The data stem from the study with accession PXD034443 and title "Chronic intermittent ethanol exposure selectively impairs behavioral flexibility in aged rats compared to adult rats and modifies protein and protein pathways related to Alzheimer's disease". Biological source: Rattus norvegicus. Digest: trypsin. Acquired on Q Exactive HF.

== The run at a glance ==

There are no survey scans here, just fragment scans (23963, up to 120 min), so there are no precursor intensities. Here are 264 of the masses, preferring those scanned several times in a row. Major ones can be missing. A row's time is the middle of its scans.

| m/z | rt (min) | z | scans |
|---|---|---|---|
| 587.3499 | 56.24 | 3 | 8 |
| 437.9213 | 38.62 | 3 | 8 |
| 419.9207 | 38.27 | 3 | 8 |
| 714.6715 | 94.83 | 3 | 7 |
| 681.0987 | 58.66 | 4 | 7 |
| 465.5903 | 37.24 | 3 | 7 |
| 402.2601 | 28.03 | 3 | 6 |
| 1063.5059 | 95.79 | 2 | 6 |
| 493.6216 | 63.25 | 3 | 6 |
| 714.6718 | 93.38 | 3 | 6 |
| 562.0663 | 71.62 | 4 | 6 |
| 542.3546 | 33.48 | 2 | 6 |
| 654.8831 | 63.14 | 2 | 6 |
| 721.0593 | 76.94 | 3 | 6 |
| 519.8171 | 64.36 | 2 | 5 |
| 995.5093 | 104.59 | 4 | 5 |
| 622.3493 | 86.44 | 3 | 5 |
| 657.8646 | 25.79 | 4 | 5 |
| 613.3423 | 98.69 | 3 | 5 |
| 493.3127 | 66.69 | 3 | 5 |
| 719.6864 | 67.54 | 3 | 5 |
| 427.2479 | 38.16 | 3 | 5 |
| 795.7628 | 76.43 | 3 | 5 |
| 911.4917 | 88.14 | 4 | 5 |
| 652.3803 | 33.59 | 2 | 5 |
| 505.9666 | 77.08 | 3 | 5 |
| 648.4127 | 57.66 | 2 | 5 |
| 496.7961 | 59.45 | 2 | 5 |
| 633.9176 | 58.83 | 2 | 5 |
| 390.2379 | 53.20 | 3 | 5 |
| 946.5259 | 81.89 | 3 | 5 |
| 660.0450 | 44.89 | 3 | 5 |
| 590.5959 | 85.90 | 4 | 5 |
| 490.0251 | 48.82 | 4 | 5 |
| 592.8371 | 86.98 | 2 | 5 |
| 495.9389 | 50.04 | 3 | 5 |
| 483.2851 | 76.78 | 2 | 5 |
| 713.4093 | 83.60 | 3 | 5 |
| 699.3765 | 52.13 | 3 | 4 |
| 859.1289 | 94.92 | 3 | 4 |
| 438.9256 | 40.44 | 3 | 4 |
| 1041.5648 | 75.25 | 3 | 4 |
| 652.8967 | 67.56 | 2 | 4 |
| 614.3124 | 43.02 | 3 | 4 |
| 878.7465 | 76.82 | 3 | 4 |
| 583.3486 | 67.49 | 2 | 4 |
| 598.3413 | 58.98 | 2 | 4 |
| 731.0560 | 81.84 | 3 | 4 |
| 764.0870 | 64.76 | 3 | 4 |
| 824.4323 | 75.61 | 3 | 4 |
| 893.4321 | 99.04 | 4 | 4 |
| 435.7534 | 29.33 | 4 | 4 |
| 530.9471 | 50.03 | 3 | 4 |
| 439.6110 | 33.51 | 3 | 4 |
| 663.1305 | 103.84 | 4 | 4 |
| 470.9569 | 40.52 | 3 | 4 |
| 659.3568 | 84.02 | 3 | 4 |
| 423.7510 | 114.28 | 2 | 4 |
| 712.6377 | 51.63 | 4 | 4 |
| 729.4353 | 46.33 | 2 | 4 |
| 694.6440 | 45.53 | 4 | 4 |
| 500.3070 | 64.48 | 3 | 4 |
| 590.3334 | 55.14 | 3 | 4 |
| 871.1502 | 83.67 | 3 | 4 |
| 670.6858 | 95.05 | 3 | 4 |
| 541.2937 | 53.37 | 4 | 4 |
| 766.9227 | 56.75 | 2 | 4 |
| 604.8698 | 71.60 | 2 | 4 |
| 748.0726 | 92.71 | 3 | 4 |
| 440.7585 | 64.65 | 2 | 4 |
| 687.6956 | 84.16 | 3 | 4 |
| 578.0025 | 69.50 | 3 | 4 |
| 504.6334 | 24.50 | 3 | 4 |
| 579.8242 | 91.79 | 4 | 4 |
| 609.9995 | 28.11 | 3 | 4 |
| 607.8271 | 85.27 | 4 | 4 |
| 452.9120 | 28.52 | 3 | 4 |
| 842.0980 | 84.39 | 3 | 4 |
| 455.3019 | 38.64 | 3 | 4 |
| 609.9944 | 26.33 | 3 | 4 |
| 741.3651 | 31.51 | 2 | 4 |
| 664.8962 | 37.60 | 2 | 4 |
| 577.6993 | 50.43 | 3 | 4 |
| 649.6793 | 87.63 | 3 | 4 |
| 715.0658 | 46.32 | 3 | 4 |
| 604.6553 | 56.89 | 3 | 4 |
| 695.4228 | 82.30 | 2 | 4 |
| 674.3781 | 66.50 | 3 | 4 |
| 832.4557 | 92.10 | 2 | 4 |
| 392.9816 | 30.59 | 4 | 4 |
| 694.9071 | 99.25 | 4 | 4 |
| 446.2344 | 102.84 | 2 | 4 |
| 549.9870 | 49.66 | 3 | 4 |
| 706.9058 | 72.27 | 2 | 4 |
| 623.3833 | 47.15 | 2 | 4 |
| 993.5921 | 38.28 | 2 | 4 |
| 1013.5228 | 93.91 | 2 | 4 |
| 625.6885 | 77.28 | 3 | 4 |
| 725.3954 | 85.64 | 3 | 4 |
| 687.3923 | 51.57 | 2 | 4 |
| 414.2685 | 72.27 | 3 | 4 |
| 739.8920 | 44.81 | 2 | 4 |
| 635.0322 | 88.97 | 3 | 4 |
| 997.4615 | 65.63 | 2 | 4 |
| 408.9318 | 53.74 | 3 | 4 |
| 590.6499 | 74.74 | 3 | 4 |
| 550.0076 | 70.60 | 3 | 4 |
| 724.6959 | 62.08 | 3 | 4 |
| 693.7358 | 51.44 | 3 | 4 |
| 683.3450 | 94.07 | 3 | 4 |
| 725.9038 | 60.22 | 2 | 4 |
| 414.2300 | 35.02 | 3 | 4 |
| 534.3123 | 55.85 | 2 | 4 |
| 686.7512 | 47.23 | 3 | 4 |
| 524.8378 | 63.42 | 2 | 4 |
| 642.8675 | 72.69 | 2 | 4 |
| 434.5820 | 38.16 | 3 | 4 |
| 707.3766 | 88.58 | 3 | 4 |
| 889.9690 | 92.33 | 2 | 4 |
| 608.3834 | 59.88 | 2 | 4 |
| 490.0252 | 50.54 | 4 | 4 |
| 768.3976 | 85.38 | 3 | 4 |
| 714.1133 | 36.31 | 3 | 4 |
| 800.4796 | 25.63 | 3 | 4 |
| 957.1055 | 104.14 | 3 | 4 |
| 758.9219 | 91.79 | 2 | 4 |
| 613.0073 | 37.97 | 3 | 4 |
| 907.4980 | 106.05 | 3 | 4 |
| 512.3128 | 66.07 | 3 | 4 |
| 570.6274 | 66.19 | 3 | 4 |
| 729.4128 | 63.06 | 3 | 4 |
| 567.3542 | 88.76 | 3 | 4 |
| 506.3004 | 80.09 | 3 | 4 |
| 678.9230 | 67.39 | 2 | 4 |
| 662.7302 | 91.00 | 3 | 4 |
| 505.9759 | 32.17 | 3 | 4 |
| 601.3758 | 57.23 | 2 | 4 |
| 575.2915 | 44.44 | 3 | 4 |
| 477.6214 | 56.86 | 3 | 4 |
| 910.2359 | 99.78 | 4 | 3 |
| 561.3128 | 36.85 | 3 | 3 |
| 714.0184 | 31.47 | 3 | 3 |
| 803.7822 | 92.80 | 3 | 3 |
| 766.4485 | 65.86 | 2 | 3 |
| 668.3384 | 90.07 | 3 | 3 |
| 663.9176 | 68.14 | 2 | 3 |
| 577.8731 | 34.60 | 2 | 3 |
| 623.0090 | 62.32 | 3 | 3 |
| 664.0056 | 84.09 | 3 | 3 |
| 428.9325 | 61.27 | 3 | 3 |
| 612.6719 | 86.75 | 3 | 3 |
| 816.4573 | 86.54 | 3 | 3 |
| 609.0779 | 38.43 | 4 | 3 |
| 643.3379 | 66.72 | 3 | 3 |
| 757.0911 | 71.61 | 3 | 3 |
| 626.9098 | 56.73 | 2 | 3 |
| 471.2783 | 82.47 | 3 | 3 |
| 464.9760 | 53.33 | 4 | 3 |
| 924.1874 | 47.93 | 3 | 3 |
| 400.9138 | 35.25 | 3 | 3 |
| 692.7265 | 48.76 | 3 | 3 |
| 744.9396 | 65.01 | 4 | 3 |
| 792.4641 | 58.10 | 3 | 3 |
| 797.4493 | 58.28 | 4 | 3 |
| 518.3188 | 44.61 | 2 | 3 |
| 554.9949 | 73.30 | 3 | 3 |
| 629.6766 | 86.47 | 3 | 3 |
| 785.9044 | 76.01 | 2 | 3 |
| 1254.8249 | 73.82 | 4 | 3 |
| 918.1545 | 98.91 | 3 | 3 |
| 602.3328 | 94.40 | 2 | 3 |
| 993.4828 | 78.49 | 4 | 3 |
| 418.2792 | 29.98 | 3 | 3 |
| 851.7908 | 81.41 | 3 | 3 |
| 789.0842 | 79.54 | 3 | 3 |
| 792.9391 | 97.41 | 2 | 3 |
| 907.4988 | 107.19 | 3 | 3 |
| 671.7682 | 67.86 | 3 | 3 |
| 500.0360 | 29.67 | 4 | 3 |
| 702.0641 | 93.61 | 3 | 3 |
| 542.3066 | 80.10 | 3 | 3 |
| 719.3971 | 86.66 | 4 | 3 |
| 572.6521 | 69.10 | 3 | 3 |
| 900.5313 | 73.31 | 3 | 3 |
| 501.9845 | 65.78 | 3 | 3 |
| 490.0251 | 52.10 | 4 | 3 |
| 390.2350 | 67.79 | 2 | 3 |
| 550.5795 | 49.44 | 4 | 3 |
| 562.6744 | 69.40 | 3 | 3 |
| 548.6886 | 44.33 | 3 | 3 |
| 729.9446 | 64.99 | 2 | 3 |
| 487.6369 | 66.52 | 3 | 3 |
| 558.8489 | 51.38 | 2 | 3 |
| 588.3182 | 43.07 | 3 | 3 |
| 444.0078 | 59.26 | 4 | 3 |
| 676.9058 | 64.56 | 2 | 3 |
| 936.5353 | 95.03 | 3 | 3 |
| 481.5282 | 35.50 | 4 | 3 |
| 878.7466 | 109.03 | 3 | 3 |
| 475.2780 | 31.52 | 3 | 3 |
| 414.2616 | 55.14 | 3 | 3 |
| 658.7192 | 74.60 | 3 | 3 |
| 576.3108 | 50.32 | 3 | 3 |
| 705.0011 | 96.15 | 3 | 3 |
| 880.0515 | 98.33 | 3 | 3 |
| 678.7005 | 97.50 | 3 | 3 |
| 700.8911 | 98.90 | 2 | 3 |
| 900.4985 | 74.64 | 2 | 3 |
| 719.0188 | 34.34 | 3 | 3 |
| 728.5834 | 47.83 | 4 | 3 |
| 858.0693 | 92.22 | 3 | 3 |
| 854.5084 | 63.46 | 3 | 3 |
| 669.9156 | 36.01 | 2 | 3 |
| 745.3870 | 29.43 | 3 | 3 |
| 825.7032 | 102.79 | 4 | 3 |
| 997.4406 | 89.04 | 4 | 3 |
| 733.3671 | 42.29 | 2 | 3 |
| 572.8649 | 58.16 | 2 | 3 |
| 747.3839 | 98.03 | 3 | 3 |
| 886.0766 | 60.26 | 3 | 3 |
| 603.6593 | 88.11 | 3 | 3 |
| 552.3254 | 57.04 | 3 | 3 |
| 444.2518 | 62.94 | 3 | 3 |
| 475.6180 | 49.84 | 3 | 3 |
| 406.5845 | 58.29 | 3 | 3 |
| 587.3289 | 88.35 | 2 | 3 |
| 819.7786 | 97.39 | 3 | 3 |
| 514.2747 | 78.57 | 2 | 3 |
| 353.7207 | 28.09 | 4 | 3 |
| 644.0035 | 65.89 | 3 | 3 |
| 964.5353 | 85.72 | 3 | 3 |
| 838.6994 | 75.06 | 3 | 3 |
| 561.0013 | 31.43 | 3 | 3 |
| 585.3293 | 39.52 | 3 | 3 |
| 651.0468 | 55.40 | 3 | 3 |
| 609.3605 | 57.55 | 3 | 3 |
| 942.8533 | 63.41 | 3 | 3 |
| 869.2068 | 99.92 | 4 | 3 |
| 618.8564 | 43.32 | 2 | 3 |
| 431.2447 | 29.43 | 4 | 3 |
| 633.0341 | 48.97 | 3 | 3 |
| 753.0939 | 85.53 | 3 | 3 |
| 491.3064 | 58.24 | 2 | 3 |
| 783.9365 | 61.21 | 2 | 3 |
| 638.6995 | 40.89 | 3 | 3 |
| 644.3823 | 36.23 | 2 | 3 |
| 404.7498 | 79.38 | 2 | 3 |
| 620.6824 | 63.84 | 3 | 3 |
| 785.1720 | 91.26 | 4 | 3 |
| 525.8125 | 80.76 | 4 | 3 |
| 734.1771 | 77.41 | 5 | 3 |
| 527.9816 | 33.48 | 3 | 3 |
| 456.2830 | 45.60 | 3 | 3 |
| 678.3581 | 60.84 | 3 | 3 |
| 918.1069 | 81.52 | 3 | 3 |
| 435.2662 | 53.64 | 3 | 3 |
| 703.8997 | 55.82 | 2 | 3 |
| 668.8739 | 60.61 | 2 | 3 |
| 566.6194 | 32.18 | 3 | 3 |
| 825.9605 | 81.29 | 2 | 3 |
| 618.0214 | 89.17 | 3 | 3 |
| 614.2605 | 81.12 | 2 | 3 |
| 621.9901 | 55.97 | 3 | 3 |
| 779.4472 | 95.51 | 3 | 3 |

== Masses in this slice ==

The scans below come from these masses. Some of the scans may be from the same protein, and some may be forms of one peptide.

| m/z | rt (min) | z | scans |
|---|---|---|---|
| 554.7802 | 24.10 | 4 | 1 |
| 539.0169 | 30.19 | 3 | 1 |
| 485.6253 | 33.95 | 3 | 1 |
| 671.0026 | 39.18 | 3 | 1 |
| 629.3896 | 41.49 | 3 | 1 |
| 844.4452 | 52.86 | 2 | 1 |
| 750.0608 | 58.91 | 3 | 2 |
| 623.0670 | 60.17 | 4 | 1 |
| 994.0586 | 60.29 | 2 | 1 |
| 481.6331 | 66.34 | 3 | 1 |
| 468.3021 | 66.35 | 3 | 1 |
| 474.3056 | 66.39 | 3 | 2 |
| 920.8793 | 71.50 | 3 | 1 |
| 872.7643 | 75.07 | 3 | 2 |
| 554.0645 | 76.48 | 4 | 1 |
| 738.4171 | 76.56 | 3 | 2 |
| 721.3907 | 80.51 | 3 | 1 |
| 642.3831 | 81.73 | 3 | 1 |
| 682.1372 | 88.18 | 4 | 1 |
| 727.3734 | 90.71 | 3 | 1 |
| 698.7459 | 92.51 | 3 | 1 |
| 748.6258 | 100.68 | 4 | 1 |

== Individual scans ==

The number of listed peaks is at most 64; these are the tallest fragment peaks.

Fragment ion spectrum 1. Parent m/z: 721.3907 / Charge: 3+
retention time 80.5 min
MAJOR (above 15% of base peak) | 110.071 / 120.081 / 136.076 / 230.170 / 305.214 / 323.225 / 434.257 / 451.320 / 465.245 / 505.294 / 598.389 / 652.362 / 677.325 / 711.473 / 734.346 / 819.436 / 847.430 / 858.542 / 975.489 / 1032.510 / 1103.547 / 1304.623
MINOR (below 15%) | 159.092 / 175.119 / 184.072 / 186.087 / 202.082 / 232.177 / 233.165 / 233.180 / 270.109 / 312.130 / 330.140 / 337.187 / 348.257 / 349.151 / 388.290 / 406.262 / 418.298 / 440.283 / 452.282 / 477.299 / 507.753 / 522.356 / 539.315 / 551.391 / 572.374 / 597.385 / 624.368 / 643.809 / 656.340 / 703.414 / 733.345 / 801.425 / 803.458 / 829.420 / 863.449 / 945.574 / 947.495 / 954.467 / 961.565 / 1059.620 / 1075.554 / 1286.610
Marked peaks: 451.320 y1 +K(tmtpro), 598.389 y2 +F, 711.473 y3 +I, 858.542 y4 +F, 945.574 y5 +S, 1059.620 y6 +N, 465.245 b1 +(tmtpro)-C(cam), 677.325 b3 +PD, 734.346 b4 +G, 847.430 b5 +L, 975.489 b6 +Q, 1032.510 b7 +G, 1103.547 b8 +A, 1304.623 b10 +NS, 829.420 b5-H2O, 1286.610 b10-H2O, 819.436 a5, 947.495 a6, 1075.554 a8, 184.072 int. NS-H2O, 186.087 int. QG, 202.082 int. NS, 270.109 int. PDG, 330.140 int. GANS, 349.151 int. NSF, 120.081 Imm-F, 305.214 intact tag
Best candidate: (tmtpro)-C(cam)PDGLQGANSFIFK(tmtpro) (confidence 99%)
Source protein: Receptor protein-tyrosine kinase (Erbb4, A6KFE7)

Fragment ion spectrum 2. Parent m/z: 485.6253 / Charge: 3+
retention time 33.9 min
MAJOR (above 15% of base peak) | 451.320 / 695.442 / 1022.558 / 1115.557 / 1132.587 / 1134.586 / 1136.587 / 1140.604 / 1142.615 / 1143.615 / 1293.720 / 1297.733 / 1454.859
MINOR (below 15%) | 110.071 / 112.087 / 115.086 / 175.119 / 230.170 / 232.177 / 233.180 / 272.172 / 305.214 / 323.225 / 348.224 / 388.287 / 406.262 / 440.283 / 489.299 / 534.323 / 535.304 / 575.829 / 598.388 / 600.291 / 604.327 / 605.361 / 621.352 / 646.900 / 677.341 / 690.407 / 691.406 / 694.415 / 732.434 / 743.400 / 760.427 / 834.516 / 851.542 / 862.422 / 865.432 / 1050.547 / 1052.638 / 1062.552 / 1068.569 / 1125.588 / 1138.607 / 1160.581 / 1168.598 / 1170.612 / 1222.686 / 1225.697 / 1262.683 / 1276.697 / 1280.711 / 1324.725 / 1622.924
Marked peaks: 451.320 y1 +K(tmtpro), 598.388 y2 +F, 695.442 y3 +P, 348.224 y3++, 851.542 y4 +R, 489.299 b2 +(tmtpro)-PS, 604.327 b3 +D, 760.427 b4 +R, 834.516 y4-NH3, 743.400 b4-NH3, 732.434 a4, 1454.859 parent, 112.087 Imm-R-NH3, 305.214 intact tag
Best candidate: (tmtpro)-PSDRPFK(tmtpro) (confidence 90%)
Source protein: Microtubule-associated protein 1 light chain 3 alpha (Map1lc3a, Q6XVN8)

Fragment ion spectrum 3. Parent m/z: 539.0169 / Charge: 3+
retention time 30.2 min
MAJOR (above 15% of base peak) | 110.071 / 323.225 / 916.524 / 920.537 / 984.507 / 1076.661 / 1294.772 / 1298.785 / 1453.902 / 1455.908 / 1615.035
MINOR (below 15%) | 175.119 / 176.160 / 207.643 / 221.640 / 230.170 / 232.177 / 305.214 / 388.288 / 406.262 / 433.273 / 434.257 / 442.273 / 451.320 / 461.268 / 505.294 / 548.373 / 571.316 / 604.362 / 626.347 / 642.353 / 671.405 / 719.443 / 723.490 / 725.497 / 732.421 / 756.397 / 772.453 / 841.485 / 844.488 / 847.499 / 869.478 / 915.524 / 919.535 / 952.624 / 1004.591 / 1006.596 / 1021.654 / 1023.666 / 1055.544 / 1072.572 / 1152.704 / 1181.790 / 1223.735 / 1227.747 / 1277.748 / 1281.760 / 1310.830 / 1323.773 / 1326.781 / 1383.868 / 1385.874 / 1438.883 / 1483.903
Marked peaks: 451.320 y1 +K(tmtpro), 604.362 b3 +(tmtpro)-DIA, 732.421 b5 +GA, 1615.035 parent, 305.214 intact tag
Best candidate: (tmtpro)-DIAGAK(tmtpro)K(tmtpro) (confidence 35%)
Source protein: Protein O-mannosyl-transferase TMTC3 (Tmtc3, A6IG92), if the peptide is right

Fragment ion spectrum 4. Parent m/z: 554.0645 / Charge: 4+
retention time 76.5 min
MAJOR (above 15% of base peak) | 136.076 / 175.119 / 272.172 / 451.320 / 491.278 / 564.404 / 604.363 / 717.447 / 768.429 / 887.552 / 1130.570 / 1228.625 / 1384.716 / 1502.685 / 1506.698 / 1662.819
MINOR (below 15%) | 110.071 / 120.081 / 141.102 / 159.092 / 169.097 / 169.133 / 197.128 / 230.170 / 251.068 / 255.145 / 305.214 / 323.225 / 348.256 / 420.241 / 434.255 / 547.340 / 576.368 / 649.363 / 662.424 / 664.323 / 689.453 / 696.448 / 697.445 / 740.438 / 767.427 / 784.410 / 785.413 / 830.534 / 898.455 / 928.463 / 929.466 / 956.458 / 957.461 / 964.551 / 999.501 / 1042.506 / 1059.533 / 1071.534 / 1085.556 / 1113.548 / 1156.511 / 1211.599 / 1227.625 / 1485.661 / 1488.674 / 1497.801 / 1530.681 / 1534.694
Marked peaks: 175.119 y1 +R, 272.172 y2 +P, 1059.533 y9, 1130.570 y10 +A, 1227.625 y11 +P, 420.241 b1 +(tmtpro)-D, 491.278 b2 +A, 604.363 b3 +L, 717.447 b4 +L, 830.534 b5 +L, 887.552 b6 +G, 255.145 y2-NH3, 784.410 y6-NH3, 898.455 y7-NH3, 1042.506 y9-NH3, 1113.548 y10-NH3, 576.368 a3, 689.453 a4, 141.102 int. PA-CO, 169.097 int. PA, 169.133 int. VP-CO, 197.128 int. VP, 120.081 Imm-F, 305.214 intact tag
Best candidate: (tmtpro)-DALLLGVPAGSNPFREPR (confidence 99%)
Source protein: Guanine nucleotide-binding protein subunit gamma (Gng10, Q3KRE3)

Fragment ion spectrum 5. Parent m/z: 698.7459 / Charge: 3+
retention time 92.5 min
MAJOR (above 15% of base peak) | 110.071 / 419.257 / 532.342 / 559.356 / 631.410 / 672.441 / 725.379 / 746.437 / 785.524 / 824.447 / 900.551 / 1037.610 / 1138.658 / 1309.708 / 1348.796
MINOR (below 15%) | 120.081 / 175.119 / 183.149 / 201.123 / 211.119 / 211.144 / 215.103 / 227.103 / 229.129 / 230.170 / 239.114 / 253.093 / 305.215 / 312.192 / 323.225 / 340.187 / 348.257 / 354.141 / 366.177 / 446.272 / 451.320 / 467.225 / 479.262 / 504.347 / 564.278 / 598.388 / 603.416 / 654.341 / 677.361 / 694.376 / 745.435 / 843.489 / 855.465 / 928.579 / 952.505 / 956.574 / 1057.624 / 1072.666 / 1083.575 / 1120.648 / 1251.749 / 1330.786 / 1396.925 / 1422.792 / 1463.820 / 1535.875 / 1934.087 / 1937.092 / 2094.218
Marked peaks: 175.119 y1 +R, 446.272 y4 +SLA, 559.356 y5 +I, 672.441 y6 +I, 785.524 y7 +L, 900.551 y8 +D, 1037.610 y9 +H, 1138.658 y10 +T, 1251.749 y11 +I, 1348.796 y12 +P, 1463.820 y13 +D, 419.257 b1 +(tmtpro)-N, 532.342 b2 +L, 631.410 b3 +V, 746.437 b4 +D, 843.489 b5 +P, 956.574 b6 +I, 1057.624 b7 +T, 1309.708 b9 +HD, 1422.792 b10 +L, 1535.875 b11 +I, 229.129 y2-NH3, 1120.648 y10-H2O, 1330.786 y12-H2O, 504.347 a2, 603.416 a3, 928.579 a6, 2094.218 parent, 183.149 int. PI-CO, 201.123 int. IS, 211.119 int. TH-CO, 211.144 int. PI, 215.103 int. VD, 239.114 int. TH, 253.093 int. HD, 312.192 int. PIT, 354.141 int. THD, 366.177 int. HDL, 467.225 int. ITHD, 479.262 int. HDLI, 564.278 int. PITHD, 677.361 int. PITHDL, 110.071 Imm-H, 305.215 intact tag
Best candidate: (tmtpro)-NLVDPITHDLIISLAR (confidence 99%)
Source protein: Leucine rich repeat containing 75A (Lrrc75a, A0ABK0MAP6)

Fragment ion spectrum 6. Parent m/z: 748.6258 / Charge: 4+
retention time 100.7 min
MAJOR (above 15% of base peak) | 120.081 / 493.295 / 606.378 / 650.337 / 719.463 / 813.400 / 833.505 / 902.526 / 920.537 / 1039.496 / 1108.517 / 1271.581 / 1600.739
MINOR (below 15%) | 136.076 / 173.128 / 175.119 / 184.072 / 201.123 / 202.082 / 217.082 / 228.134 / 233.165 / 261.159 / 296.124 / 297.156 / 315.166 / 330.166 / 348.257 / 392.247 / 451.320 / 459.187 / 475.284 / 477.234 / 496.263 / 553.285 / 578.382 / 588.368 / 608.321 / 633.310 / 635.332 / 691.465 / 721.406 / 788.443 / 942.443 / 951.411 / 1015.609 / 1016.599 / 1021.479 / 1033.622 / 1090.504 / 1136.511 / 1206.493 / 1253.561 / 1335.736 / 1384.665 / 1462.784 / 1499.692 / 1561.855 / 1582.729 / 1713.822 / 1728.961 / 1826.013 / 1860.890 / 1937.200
Marked peaks: 175.119 y1 +R, 496.263 y4 +PSH, 553.285 y5 +G, 650.337 y6 +P, 813.400 y7 +Y, 942.443 y8 +E, 1039.496 y9 +P, 1206.493 y10 +S(ph), 392.247 b1 +(tmtpro)-S, 493.295 b2 +T, 606.378 b3 +L, 719.463 b4 +I, 833.505 b5 +N, 920.537 b6 +S, 1033.622 b7 +L, 633.310 y6-NH3, 1021.479 y9-H2O, 1108.517 y10-H3PO4, 1271.581 y11-H3PO4, 1384.665 y12-H3PO4, 1499.692 y13-H3PO4, 1600.739 y14-H3PO4, 1713.822 y15-H3PO4, 1860.890 y16-H3PO4, 475.284 b2-H2O, 588.368 b3-H2O, 902.526 b6-H2O, 1015.609 b7-H2O, 1016.599 b7-NH3, 578.382 a3, 691.465 a4, 173.128 int. SL-CO, 184.072 int. NS-H2O, 201.123 int. SL, 202.082 int. NS, 217.082 int. TD, 228.134 int. IN, 233.165 int. LF-CO, 261.159 int. LF, 297.156 int. INS-H2O, 315.166 int. INS, 330.166 int. LTD, 477.234 int. FLTD, 120.081 Imm-F, 136.076 Imm-Y
Best candidate: (tmtpro)-STLINSLFLTDLYS(ph)PEYPGPSHR (confidence 99%)
Source protein: Septin-7 (Septin7, Q9WVC0)

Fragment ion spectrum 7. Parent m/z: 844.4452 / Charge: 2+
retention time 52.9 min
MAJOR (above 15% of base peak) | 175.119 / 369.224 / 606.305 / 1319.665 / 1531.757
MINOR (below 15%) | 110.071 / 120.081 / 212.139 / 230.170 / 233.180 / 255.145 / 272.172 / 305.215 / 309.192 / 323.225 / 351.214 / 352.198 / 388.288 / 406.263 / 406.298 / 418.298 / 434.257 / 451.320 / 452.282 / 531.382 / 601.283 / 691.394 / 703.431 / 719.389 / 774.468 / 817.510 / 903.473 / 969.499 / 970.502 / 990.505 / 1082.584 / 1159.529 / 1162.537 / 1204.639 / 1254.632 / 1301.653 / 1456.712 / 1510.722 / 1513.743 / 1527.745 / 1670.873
Marked peaks: 175.119 y1 +R, 272.172 y2 +P, 369.224 y3 +P, 969.499 y9, 1082.584 y10 +L, 1254.632 y12 +GD, 434.257 b1 +(tmtpro)-E, 606.305 b3 +GD, 719.389 b4 +L, 903.473 b6 +PS, 990.505 b7 +S, 1204.639 b9 +TL, 1319.665 b10 +D, 255.145 y2-NH3, 351.214 y3-H2O, 352.198 y3-NH3, 1301.653 b10-H2O, 406.263 a1, 691.394 a4, 601.283 int. PSSTLD, 305.215 intact tag
Best candidate: (tmtpro)-EGDLPSSTLDPPR (confidence 99%)
Source protein: Ankyrin 3 (Ank3, A0ABK0M8U1)

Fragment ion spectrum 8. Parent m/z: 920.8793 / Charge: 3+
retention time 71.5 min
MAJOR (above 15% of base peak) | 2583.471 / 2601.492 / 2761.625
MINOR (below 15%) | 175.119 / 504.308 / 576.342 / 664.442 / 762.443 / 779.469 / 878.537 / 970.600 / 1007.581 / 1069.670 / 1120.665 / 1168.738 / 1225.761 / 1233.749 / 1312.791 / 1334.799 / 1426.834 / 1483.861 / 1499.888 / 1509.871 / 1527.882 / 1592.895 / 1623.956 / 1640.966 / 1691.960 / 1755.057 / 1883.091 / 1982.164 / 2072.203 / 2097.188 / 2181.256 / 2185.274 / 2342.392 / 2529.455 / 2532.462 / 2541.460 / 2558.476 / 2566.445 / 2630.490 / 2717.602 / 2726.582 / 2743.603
Marked peaks: 175.119 y1 +R, 664.442 y3 +GK(tmtpro), 779.469 y4 +N(deam), 878.537 y5 +V, 1007.581 y6 +E, 1120.665 y7 +I, 1233.749 y8 +I, 1334.799 y9 +T, 1592.895 y12 +GSN, 1691.960 y13 +V, 2072.203 y17, 2185.274 y18 +L, 576.342 b2 +(tmtpro)-DR, 970.600 b6, 1069.670 b7 +V, 1168.738 b8 +V, 1225.761 b9 +G, 1312.791 b10 +S, 1426.834 b11 +N, 1527.882 b12 +T, 1640.966 b13 +I, 1883.091 b15 +IE, 1982.164 b16 +V, 2097.188 b17 +N(deam), 762.443 y4-NH3, 1509.871 b12-H2O, 1499.888 a12
Best candidate: (tmtpro)-DRLPLAVVGSNTIIEVN(deam)GK(tmtpro)R (confidence 99%)
Source protein: Septin-7 (Septin7, Q9WVC0)

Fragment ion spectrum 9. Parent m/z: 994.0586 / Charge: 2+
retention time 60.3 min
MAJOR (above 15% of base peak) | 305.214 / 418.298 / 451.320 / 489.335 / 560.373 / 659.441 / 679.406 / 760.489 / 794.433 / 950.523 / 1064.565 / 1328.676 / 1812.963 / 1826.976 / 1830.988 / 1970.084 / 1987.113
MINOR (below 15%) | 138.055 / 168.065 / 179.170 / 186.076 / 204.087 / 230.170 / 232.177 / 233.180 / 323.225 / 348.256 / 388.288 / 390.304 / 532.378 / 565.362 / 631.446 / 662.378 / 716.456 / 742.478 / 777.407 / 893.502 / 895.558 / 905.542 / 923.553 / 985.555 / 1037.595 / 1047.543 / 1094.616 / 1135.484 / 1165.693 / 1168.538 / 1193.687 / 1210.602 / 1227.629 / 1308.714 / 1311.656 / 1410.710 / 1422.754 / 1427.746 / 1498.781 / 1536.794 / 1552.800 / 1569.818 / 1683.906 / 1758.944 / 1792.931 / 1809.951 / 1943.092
Marked peaks: 451.320 y1 +K(tmtpro), 565.362 y2 +N, 679.406 y3 +N, 794.433 y4 +D, 893.502 y5 +V, 950.523 y6 +G, 1064.565 y7 +N, 1227.629 y8 +Y, 1328.676 y9 +T, 1427.746 y10 +V, 1498.781 y11 +A, 1569.818 y12 +A, 418.298 b1 +(tmtpro)-L, 489.335 b2 +A, 560.373 b3 +A, 659.441 b4 +V, 760.489 b5 +T, 923.553 b6 +Y, 1037.595 b7 +N, 1094.616 b8 +G, 1193.687 b9 +V, 1308.714 b10 +D, 1422.754 b11 +N, 1536.794 b12 +N, 662.378 y3-NH3, 777.407 y4-NH3, 1047.543 y7-NH3, 1210.602 y8-NH3, 1311.656 y9-NH3, 1410.710 y10-NH3, 1552.800 y12-NH3, 742.478 b5-H2O, 905.542 b6-H2O, 390.304 a1, 532.378 a3, 631.446 a4, 895.558 a6, 1165.693 a9, 1987.113 parent, 305.214 intact tag
Best candidate: (tmtpro)-LAAVTYNGVDNNK(tmtpro) (confidence 99%)
Source protein: Septin-7 (Septin7, Q9WVC0)

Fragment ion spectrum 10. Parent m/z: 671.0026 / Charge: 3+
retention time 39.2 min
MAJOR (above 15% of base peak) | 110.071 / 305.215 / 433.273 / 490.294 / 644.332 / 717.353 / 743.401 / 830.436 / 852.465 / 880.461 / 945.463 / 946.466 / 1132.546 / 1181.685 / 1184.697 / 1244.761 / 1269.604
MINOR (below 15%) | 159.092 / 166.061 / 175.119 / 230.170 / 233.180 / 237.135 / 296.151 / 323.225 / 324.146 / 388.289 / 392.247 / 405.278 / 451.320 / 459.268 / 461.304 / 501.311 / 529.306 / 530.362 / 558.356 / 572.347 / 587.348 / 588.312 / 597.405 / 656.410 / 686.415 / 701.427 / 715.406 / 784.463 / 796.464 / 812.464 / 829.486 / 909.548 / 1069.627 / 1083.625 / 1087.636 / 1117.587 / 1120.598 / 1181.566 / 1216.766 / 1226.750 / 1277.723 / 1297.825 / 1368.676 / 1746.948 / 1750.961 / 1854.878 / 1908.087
Marked peaks: 175.119 y1 +R, 459.268 y4 +GVQ, 588.312 y5 +E, 717.353 y6 +E, 830.436 y7 +I, 945.463 y8 +D, 392.247 b1 +(tmtpro)-S, 529.306 b2 +H, 644.332 b3 +D, 743.401 b4 +V, 880.461 b5 +H, 1181.566 b7 +WD, 501.311 a2, 715.406 a4, 852.465 a5, 110.071 Imm-H, 159.092 Imm-W, 305.215 intact tag
Best candidate: (tmtpro)-SHDVHWDIEEGVQR (confidence 99%)
Source protein: GPI-anchor transamidase component PIGS (Pigs, Q5XI31)

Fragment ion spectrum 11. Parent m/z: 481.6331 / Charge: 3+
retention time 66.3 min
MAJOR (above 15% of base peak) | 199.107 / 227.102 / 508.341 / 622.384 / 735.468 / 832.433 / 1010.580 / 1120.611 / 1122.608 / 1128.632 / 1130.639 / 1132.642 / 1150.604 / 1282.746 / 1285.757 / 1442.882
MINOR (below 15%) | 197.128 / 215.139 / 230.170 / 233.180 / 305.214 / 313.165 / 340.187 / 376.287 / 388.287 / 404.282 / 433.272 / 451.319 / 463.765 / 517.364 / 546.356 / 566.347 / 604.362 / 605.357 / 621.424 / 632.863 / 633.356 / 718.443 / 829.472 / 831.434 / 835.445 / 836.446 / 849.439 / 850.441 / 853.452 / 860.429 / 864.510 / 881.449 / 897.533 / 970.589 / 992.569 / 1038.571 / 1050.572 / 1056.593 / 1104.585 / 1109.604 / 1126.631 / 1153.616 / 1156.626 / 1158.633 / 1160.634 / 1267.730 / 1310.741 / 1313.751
Marked peaks: none made
Best candidate: unidentified

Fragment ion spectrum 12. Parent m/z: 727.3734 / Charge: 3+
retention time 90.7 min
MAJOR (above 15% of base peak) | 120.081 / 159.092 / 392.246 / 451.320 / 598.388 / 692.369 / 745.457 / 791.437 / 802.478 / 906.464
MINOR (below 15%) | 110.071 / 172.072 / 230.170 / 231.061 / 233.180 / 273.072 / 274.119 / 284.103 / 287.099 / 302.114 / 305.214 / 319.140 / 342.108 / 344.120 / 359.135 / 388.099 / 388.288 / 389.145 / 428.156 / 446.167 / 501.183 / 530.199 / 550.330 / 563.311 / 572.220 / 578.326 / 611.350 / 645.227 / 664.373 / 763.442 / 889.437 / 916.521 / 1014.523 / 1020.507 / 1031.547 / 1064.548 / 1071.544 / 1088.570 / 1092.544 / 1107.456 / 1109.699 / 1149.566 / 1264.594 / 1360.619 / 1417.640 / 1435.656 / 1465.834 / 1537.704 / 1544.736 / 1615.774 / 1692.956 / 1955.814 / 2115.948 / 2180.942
Marked peaks: 451.320 y1 +K(tmtpro), 598.388 y2 +F, 745.457 y3 +F, 802.478 y4 +G, 916.521 y5 +N, 1031.547 y6 +D, 1088.570 y7 +G, 392.246 b1 +(tmtpro)-S, 578.326 b2 +W, 692.369 b3 +N, 791.437 b4 +V, 906.464 b5 +D, 1092.544 b6 +W, 1149.566 b7 +G, 1264.594 b8 +D, 1435.656 b10 +NG, 1014.523 y6-NH3, 1071.544 y7-NH3, 889.437 b5-NH3, 1360.619 b9-H2O, 1417.640 b10-H2O, 550.330 a2, 664.373 a3, 763.442 a4, 1064.548 a6, 172.072 int. NG, 274.119 int. DW-CO, 287.099 int. GDN, 302.114 int. DW, 319.140 int. NGF, 344.120 int. GDNG, 359.135 int. DWG, 120.081 Imm-F, 159.092 Imm-W, 305.214 intact tag
Best candidate: (tmtpro)-SWNVDWGDNGFFK(tmtpro) (confidence 99%)
Source protein: Cathepsin B (Ctsb, P00787)

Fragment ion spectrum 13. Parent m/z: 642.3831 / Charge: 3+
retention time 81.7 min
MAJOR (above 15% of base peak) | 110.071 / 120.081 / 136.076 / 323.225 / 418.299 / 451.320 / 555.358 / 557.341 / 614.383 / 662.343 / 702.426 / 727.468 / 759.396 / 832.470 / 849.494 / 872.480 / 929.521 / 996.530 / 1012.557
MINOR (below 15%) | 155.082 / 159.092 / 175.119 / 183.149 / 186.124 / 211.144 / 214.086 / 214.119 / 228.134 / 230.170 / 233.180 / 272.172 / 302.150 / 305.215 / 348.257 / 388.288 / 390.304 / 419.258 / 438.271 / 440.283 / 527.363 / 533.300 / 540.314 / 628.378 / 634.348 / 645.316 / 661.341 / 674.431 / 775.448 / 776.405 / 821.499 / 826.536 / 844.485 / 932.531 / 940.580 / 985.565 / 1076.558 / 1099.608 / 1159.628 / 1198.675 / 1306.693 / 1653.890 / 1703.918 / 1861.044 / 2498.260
Marked peaks: 451.320 y1 +K(tmtpro), 614.383 y2 +Y, 727.468 y3 +L, 826.536 y4 +V, 940.580 y5 +N, 419.258 b1 +(tmtpro)-N, 533.300 b2 +N, 662.343 b3 +E, 759.396 b4 +P, 872.480 b5 +L, 985.565 b6 +I, 1099.608 b7 +N, 1198.675 b8 +V, 645.316 b3-NH3, 634.348 a3, 844.485 a5, 438.271 int. PLIN, 136.076 Imm-Y, 305.215 intact tag
Best candidate: (tmtpro)-NNEPLINVLYK(tmtpro) (confidence 99%)
Source protein: Pleckstrin homology domain containing A7 (Plekha7, A0A8I6A1V7)

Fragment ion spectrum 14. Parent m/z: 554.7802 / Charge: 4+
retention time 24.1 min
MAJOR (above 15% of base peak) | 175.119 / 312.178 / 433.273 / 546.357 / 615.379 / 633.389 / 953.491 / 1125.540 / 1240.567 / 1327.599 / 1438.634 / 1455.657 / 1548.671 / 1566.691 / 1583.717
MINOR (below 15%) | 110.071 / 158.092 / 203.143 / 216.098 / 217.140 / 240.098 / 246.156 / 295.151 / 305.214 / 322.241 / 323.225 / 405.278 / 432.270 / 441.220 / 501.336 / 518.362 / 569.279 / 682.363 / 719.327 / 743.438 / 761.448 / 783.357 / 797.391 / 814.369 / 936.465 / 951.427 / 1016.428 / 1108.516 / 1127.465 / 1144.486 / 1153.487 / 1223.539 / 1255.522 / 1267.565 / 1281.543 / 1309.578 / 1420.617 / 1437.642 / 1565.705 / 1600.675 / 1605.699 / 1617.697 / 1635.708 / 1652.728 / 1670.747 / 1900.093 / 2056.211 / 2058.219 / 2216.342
Marked peaks: 175.119 y1 +R, 312.178 y2 +H, 441.220 y3 +E, 569.279 y4 +Q, 682.363 y5 +L, 797.391 y6 +D, 953.491 y7 +R, 1125.540 y9 +GD, 1240.567 y10 +D, 1327.599 y11 +S, 1455.657 y12 +Q, 1583.717 y13 +Q, 1670.747 y14 +S, 433.273 b1 +(tmtpro)-Q, 546.357 b2 +L, 633.389 b3 +S, 761.448 b4 +Q, 158.092 y1-NH3, 295.151 y2-NH3, 936.465 y7-NH3, 1108.516 y9-NH3, 1223.539 y10-NH3, 1309.578 y11-H2O, 1437.642 y12-H2O, 1438.634 y12-NH3, 719.327 y12-H2O++, 1565.705 y13-H2O, 1566.691 y13-NH3, 783.357 y13-H2O++, 1652.728 y14-H2O, 615.379 b3-H2O, 743.438 b4-H2O, 405.278 a1, 518.362 a2, 216.098 int. SQ, 110.071 Imm-H, 305.214 intact tag
Best candidate: (tmtpro)-QLSQQSDGDRDLQEHR (confidence 99%)
Source protein: Exocyst complex component 8 (Exoc8, O54924)

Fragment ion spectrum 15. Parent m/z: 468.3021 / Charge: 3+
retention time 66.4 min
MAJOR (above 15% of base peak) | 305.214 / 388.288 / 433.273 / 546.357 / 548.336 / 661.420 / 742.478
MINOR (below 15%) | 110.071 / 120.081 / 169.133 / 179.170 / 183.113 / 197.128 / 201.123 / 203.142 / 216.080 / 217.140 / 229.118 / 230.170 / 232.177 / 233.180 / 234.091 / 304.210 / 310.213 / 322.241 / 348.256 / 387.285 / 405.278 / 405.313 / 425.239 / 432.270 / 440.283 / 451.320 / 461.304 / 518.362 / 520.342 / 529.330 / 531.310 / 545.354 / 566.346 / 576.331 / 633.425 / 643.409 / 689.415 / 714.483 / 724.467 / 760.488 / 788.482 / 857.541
Marked peaks: 451.320 y1 +K(tmtpro), 548.336 y2 +D(-h2o), 661.420 y3 +L, 760.488 y4 +V, 857.541 y5 +P, 433.273 b1 +(tmtpro)-Q, 546.357 b2 +L, 643.409 b3 +P, 742.478 b4 +V, 531.310 y2-NH3, 529.330 b2-NH3, 724.467 b4-H2O, 405.278 a1, 518.362 a2, 714.483 a4, 169.133 int. PV-CO, 197.128 int. PV, 310.213 int. LPV, 305.214 intact tag
Best candidate: (tmtpro)-QLPVLD(-h2o)K(tmtpro) (confidence 90%)
Source protein: Microtubule-associated protein 1 light chain 3 alpha (Map1lc3a, Q6XVN8) (or a close relative)

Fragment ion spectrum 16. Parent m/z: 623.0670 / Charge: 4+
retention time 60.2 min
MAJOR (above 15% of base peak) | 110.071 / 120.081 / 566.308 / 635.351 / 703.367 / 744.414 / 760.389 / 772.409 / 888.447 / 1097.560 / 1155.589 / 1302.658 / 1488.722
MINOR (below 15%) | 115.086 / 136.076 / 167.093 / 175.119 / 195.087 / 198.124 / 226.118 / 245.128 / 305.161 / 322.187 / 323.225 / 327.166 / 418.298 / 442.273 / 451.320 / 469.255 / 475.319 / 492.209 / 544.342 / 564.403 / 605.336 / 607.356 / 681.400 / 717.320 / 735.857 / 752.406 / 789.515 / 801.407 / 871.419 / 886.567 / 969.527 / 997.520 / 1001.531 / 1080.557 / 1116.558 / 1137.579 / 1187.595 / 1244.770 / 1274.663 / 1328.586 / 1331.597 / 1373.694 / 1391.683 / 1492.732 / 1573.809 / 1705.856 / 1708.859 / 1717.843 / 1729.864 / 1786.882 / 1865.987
Marked peaks: 175.119 y1 +R, 322.187 y2 +F, 469.255 y3 +F, 566.308 y4 +P, 703.367 y5 +H, 760.389 y6 +G, 888.447 y7 +Q, 1001.531 y8 +I, 1116.558 y9 +D, 1187.595 y10 +A, 1391.683 y12 +GF, 1492.732 y13 +T, 1717.843 y15 +PQ, 418.298 b1 +(tmtpro)-L, 475.319 b2 +G, 635.351 b3 +C(cam), 772.409 b4 +H, 997.520 b6 +PQ, 1155.589 b8 +TG, 1302.658 b9 +F, 1373.694 b10 +A, 1488.722 b11 +D, 801.407 b12++ +I, 1729.864 b13 +Q, 1786.882 b14 +G, 305.161 y2-NH3, 871.419 y7-NH3, 1080.557 b7-H2O, 1137.579 b8-H2O, 735.857 b11-H2O++, 607.356 a3, 744.414 a4, 969.527 a6, 1274.663 a9, 167.093 int. GH-CO, 195.087 int. GH, 198.124 int. PQ-CO, 226.118 int. PQ, 245.128 int. PF, 327.166 int. PQT, 110.071 Imm-H, 120.081 Imm-F
Best candidate: (tmtpro)-LGC(cam)HPQTGFADIQGHPFFR (confidence 99%)
Source protein: Protein kinase C iota type (Prkci, F1M7Y5)

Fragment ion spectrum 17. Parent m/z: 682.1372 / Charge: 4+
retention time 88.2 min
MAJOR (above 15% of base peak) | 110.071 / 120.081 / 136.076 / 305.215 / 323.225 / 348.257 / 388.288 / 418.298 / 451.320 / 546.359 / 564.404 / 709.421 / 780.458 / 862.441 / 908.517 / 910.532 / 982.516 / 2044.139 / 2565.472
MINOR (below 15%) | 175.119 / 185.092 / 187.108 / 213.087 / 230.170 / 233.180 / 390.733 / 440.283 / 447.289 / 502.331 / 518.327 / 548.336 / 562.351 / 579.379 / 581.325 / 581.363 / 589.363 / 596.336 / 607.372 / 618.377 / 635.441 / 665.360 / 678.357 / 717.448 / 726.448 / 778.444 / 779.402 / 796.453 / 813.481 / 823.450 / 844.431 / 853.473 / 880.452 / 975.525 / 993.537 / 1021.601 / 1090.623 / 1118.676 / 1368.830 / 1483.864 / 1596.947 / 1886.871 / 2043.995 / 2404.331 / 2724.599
Marked peaks: 451.320 y1 +K(tmtpro), 823.450 y4 +NEE, 1368.830 y6 +K(tmtpro)L, 1483.864 y7 +D, 1596.947 y8 +I, 596.336 b3 +(tmtpro)-YGA, 796.453 b5 +SI, 853.473 b6 +G, 982.516 b7 +E, 562.351 y2-H2O, 665.360 b4-H2O, 778.444 b5-H2O, 440.283 a1, 120.081 Imm-F, 136.076 Imm-Y, 305.215 intact tag
Best candidate: (tmtpro)-YGASIGEFIDK(tmtpro)LNEEK(tmtpro) (confidence 99%)
Source protein: ATP synthase peripheral stalk subunit b, mitochondrial (Atp5pb, P19511)
Probable co-eluting peptide: (tmtpro)-AAAC(cam)TTLGQMATDFAPSFQK(tmtpro), 4+, precursor 681.85. Ions: 447.289 b2, 518.327 b3, 579.379 y2, 678.357 b4, 726.448 y3, 779.402 b5, 813.481 y4, 880.452 b6, 910.532 y5, 993.537 b7

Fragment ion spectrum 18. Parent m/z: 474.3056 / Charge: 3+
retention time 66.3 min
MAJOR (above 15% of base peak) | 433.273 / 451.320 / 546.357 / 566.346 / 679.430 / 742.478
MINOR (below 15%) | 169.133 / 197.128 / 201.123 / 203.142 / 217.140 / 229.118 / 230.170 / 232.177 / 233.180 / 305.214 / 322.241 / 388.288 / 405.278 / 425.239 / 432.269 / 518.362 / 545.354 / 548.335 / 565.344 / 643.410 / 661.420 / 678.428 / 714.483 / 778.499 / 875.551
Compared with scan 15, this peptide measures about 18.01 Da heavier. Shared peaks include that scan's b1, b2, b3, b4 and y1. Moved by the same mass: that scan's y2 to 566.346, y3 to 679.430, y4 to 778.499, y5 to 875.551.
Marked peaks: 451.320 y1 +K(tmtpro), 566.346 y2 +D, 679.430 y3 +L, 778.499 y4 +V, 875.551 y5 +P, 433.273 b1 +(tmtpro)-Q, 546.357 b2 +L, 643.410 b3 +P, 742.478 b4 +V, 548.335 y2-H2O, 661.420 y3-H2O, 405.278 a1, 518.362 a2, 714.483 a4, 169.133 int. PV-CO, 197.128 int. PV, 201.123 int. LD-CO, 229.118 int. LD, 425.239 int. PVLD, 305.214 intact tag
Best candidate: (tmtpro)-QLPVLDK(tmtpro) (confidence 99%)
Source protein: Microtubule-associated protein 1 light chain 3 alpha (Map1lc3a, Q6XVN8) (or a close relative)

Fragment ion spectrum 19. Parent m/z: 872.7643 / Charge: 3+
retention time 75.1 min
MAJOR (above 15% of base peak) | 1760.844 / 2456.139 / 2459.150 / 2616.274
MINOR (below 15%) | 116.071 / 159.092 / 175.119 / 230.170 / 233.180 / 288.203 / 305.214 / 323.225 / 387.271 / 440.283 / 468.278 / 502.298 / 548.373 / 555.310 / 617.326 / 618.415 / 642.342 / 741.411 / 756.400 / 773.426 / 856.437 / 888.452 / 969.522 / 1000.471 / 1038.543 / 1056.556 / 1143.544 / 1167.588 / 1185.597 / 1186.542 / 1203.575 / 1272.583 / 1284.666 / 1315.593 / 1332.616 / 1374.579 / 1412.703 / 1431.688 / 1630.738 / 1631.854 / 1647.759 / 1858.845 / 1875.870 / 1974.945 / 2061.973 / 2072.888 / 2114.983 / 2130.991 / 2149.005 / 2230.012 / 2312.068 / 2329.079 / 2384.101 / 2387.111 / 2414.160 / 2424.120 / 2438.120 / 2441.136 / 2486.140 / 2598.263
Marked peaks: 175.119 y1 +R, 288.203 y2 +L, 387.271 y3 +V, 502.298 y4 +D, 617.326 y5 +D, 773.426 y6 +R, 888.452 y7 +D, 1203.575 y9 +WE, 1332.616 y10 +E, 1431.688 y11 +V, 1647.759 y13 +SE, 1760.844 y14 +L, 1875.870 y15 +D, 1974.945 y16 +V, 2061.973 y17 +S, 2149.005 y18 +S, 468.278 b1 +(tmtpro)-Y, 555.310 b2 +S, 642.342 b3 +S, 741.411 b4 +V, 856.437 b5 +D, 969.522 b6 +L, 1056.556 b7 +S, 1185.597 b8 +E, 1284.666 b9 +V, 2114.983 b15, 2230.012 b16 +D, 2329.079 b17 +V, 756.400 y6-NH3, 1186.542 y9-NH3, 1315.593 y10-NH3, 1630.738 y13-NH3, 1858.845 y15-NH3, 2130.991 y18-H2O, 1038.543 b7-H2O, 1167.588 b8-H2O, 2312.068 b17-NH3, 440.283 a1, 2616.274 parent, 159.092 Imm-W, 305.214 intact tag
Best candidate: (tmtpro)-YSSVDLSEVEWEDRDDVLR (confidence 99%)
Source protein: Voltage-dependent calcium channel subunit alpha-2/delta-3 (Cacna2d3, Q8CFG5)

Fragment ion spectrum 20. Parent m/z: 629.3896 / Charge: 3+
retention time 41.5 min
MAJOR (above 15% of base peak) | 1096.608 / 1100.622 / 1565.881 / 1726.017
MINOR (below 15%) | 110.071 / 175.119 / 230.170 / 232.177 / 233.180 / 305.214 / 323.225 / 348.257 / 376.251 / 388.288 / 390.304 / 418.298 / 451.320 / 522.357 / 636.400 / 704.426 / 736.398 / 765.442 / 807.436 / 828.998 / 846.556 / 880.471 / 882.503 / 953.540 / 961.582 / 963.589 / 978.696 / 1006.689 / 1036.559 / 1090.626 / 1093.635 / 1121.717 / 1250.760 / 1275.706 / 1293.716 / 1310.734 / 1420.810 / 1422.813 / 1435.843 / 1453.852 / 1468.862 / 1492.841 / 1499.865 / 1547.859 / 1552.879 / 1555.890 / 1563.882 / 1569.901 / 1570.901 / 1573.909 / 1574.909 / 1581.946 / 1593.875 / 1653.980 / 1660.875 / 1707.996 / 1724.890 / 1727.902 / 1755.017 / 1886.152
Marked peaks: 451.320 y1 +K(tmtpro), 636.400 y3 +GQ, 765.442 y4 +E, 880.471 y5 +D, 1036.559 y7 +GV, 1468.862 y8 +K(tmtpro), 418.298 b1 +(tmtpro)-L, 1006.689 b4 +K(tmtpro)GV, 1121.717 b5 +D, 1250.760 b6 +E, 1435.843 b8 +GQ, 390.304 a1, 978.696 a4, 1886.152 parent, 305.214 intact tag
Best candidate: (tmtpro)-LK(tmtpro)GVDEGQK(tmtpro) (confidence 99%)
Source protein: Ankyrin 3 (Ank3, A0ABK0M8U1)

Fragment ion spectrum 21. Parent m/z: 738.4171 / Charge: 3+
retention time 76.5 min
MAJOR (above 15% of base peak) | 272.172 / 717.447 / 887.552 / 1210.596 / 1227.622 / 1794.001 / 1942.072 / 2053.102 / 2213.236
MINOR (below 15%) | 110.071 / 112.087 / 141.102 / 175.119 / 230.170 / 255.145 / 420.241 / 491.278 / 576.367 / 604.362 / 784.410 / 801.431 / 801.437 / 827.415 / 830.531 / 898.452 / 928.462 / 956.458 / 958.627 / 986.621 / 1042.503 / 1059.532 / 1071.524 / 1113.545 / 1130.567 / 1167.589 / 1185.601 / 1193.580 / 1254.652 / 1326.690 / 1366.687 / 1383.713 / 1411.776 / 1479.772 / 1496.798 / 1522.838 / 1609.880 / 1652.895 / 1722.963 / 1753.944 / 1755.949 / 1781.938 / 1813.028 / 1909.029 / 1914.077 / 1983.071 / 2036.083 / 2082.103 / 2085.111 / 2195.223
Same neutral mass as scan 4, at another charge and at about the same time. The peaks in common include that scan's b4, b5, b6, y1, y2, y9, y10 and y11.
Marked peaks: 175.119 y1 +R, 272.172 y2 +P, 801.437 y6, 1059.532 y9 +GSN, 1130.567 y10 +A, 1227.622 y11 +P, 1326.690 y12 +V, 1383.713 y13 +G, 1496.798 y14 +L, 1609.880 y15 +L, 1722.963 y16 +L, 1794.001 y17 +A, 420.241 b1 +(tmtpro)-D, 491.278 b2 +A, 604.362 b3 +L, 717.447 b4 +L, 830.531 b5 +L, 887.552 b6 +G, 986.621 b7 +V, 1813.028 b15, 1942.072 b16 +E, 255.145 y2-NH3, 784.410 y6-NH3, 898.452 y7-NH3, 1042.503 y9-NH3, 1113.545 y10-NH3, 1210.596 y11-NH3, 1366.687 y13-NH3, 1479.772 y14-NH3, 576.367 a3, 958.627 a7, 1914.077 a16, 2213.236 parent, 112.087 Imm-R-NH3
Best candidate: (tmtpro)-DALLLGVPAGSNPFREPR (confidence 99%)
Source protein: Guanine nucleotide-binding protein subunit gamma (Gng10, Q3KRE3)

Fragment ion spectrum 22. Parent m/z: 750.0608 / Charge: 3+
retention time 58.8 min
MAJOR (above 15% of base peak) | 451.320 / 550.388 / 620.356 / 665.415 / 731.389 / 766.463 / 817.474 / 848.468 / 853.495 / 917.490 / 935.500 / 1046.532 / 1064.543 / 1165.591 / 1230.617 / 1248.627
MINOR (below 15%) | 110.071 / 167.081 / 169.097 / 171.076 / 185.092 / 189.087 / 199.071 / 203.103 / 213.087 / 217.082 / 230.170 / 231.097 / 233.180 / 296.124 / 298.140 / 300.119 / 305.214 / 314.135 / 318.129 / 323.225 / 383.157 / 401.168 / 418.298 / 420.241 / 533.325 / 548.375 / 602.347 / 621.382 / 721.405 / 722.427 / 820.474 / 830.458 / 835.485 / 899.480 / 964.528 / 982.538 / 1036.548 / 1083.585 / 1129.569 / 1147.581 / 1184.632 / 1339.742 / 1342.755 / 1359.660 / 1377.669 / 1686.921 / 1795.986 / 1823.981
Marked peaks: 451.320 y1 +K(tmtpro), 550.388 y2 +V, 665.415 y3 +D, 766.463 y4 +T, 853.495 y5 +S, 982.538 y6 +E, 1083.585 y7 +T, 1184.632 y8 +T, 420.241 b1 +(tmtpro)-D, 533.325 b2 +L, 620.356 b3 +S, 848.468 b5 +EV, 935.500 b6 +S, 1064.543 b7 +E, 1165.591 b8 +T, 835.485 y5-H2O, 964.528 y6-H2O, 602.347 b3-H2O, 731.389 b4-H2O, 830.458 b5-H2O, 917.490 b6-H2O, 1046.532 b7-H2O, 1147.581 b8-H2O, 1248.627 b9-H2O, 1377.669 b10-H2O, 820.474 a5, 1036.548 a7, 171.076 int. ST-H2O, 185.092 int. TT-H2O, 189.087 int. ST, 199.071 int. SE-H2O, 203.103 int. TT, 213.087 int. ET-H2O, 217.082 int. SE, 231.097 int. ET, 300.119 int. SET-H2O, 318.129 int. SET, 305.214 intact tag
Best candidate: (tmtpro)-DLSEVSETTESTDVK(tmtpro) (confidence 99%)
Source protein: N-terminal amino-acid N(alpha)-acetyltransferase NatA (Naa10, D3ZUQ2)

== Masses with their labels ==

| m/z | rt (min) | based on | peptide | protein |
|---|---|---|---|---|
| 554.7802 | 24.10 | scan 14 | (tmtpro)-QLSQQSDGDRDLQEHR | Exoc8 |
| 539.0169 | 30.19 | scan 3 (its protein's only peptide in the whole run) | (tmtpro)-DIAGAK(tmtpro)K(tmtpro) (only a guess) | Tmtc3, if the peptide is right (rests on one peptide) |
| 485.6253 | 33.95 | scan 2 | (tmtpro)-PSDRPFK(tmtpro) | Map1lc3a |
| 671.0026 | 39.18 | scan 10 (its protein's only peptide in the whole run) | (tmtpro)-SHDVHWDIEEGVQR | Pigs (rests on one peptide) |
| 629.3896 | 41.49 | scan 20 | (tmtpro)-LK(tmtpro)GVDEGQK(tmtpro) | Ank3 |
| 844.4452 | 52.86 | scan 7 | (tmtpro)-EGDLPSSTLDPPR | Ank3 |
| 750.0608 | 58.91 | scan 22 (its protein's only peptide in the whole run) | (tmtpro)-DLSEVSETTESTDVK(tmtpro) | Naa10 (rests on one peptide) |
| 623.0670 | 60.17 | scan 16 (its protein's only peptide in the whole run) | (tmtpro)-LGC(cam)HPQTGFADIQGHPFFR | Prkci (rests on one peptide) |
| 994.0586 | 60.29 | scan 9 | (tmtpro)-LAAVTYNGVDNNK(tmtpro) | Septin7 |
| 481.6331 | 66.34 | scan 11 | no label | - |
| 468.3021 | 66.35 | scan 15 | (tmtpro)-QLPVLD(-h2o)K(tmtpro) | Map1lc3a (or a close relative) |
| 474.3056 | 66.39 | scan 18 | (tmtpro)-QLPVLDK(tmtpro) | Map1lc3a (or a close relative) |
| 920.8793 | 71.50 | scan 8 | (tmtpro)-DRLPLAVVGSNTIIEVN(deam)GK(tmtpro)R | Septin7 |
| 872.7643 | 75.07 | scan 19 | (tmtpro)-YSSVDLSEVEWEDRDDVLR | Cacna2d3 |
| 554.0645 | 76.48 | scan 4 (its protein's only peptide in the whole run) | (tmtpro)-DALLLGVPAGSNPFREPR | Gng10 (rests on one peptide) |
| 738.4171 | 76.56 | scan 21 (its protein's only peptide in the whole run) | (tmtpro)-DALLLGVPAGSNPFREPR | Gng10 (rests on one peptide) |
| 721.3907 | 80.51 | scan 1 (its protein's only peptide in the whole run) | (tmtpro)-C(cam)PDGLQGANSFIFK(tmtpro) | Erbb4 (rests on one peptide) |
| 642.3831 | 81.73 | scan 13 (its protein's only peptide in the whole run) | (tmtpro)-NNEPLINVLYK(tmtpro) | Plekha7 (rests on one peptide) |
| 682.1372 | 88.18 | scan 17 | (tmtpro)-YGASIGEFIDK(tmtpro)LNEEK(tmtpro) | Atp5pb |
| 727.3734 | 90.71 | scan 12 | (tmtpro)-SWNVDWGDNGFFK(tmtpro) | Ctsb |
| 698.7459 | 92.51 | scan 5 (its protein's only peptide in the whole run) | (tmtpro)-NLVDPITHDLIISLAR | Lrrc75a (rests on one peptide) |
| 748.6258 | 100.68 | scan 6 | (tmtpro)-STLINSLFLTDLYS(ph)PEYPGPSHR | Septin7 |

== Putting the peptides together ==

- Scans 2, 15 and 18: 2 peptides of Microtubule-associated protein 1 light chain 3 alpha (Map1lc3a, Q6XVN8). These scans cover residues 2-8 and 43-49 of its 121 residues. 1 of the peptides could also come from a close relative.
- Scans 6, 8 and 9: 3 peptides of Septin-7 (Septin7, Q9WVC0). These scans cover residues 63-85, 241-260 and 313-325 of its 436 residues.
- Scans 7 and 20: 2 peptides of Ankyrin 3 (Ank3, A0ABK0M8U1). These scans cover residues 2889-2901 and 3276-3284 of its 4292 residues.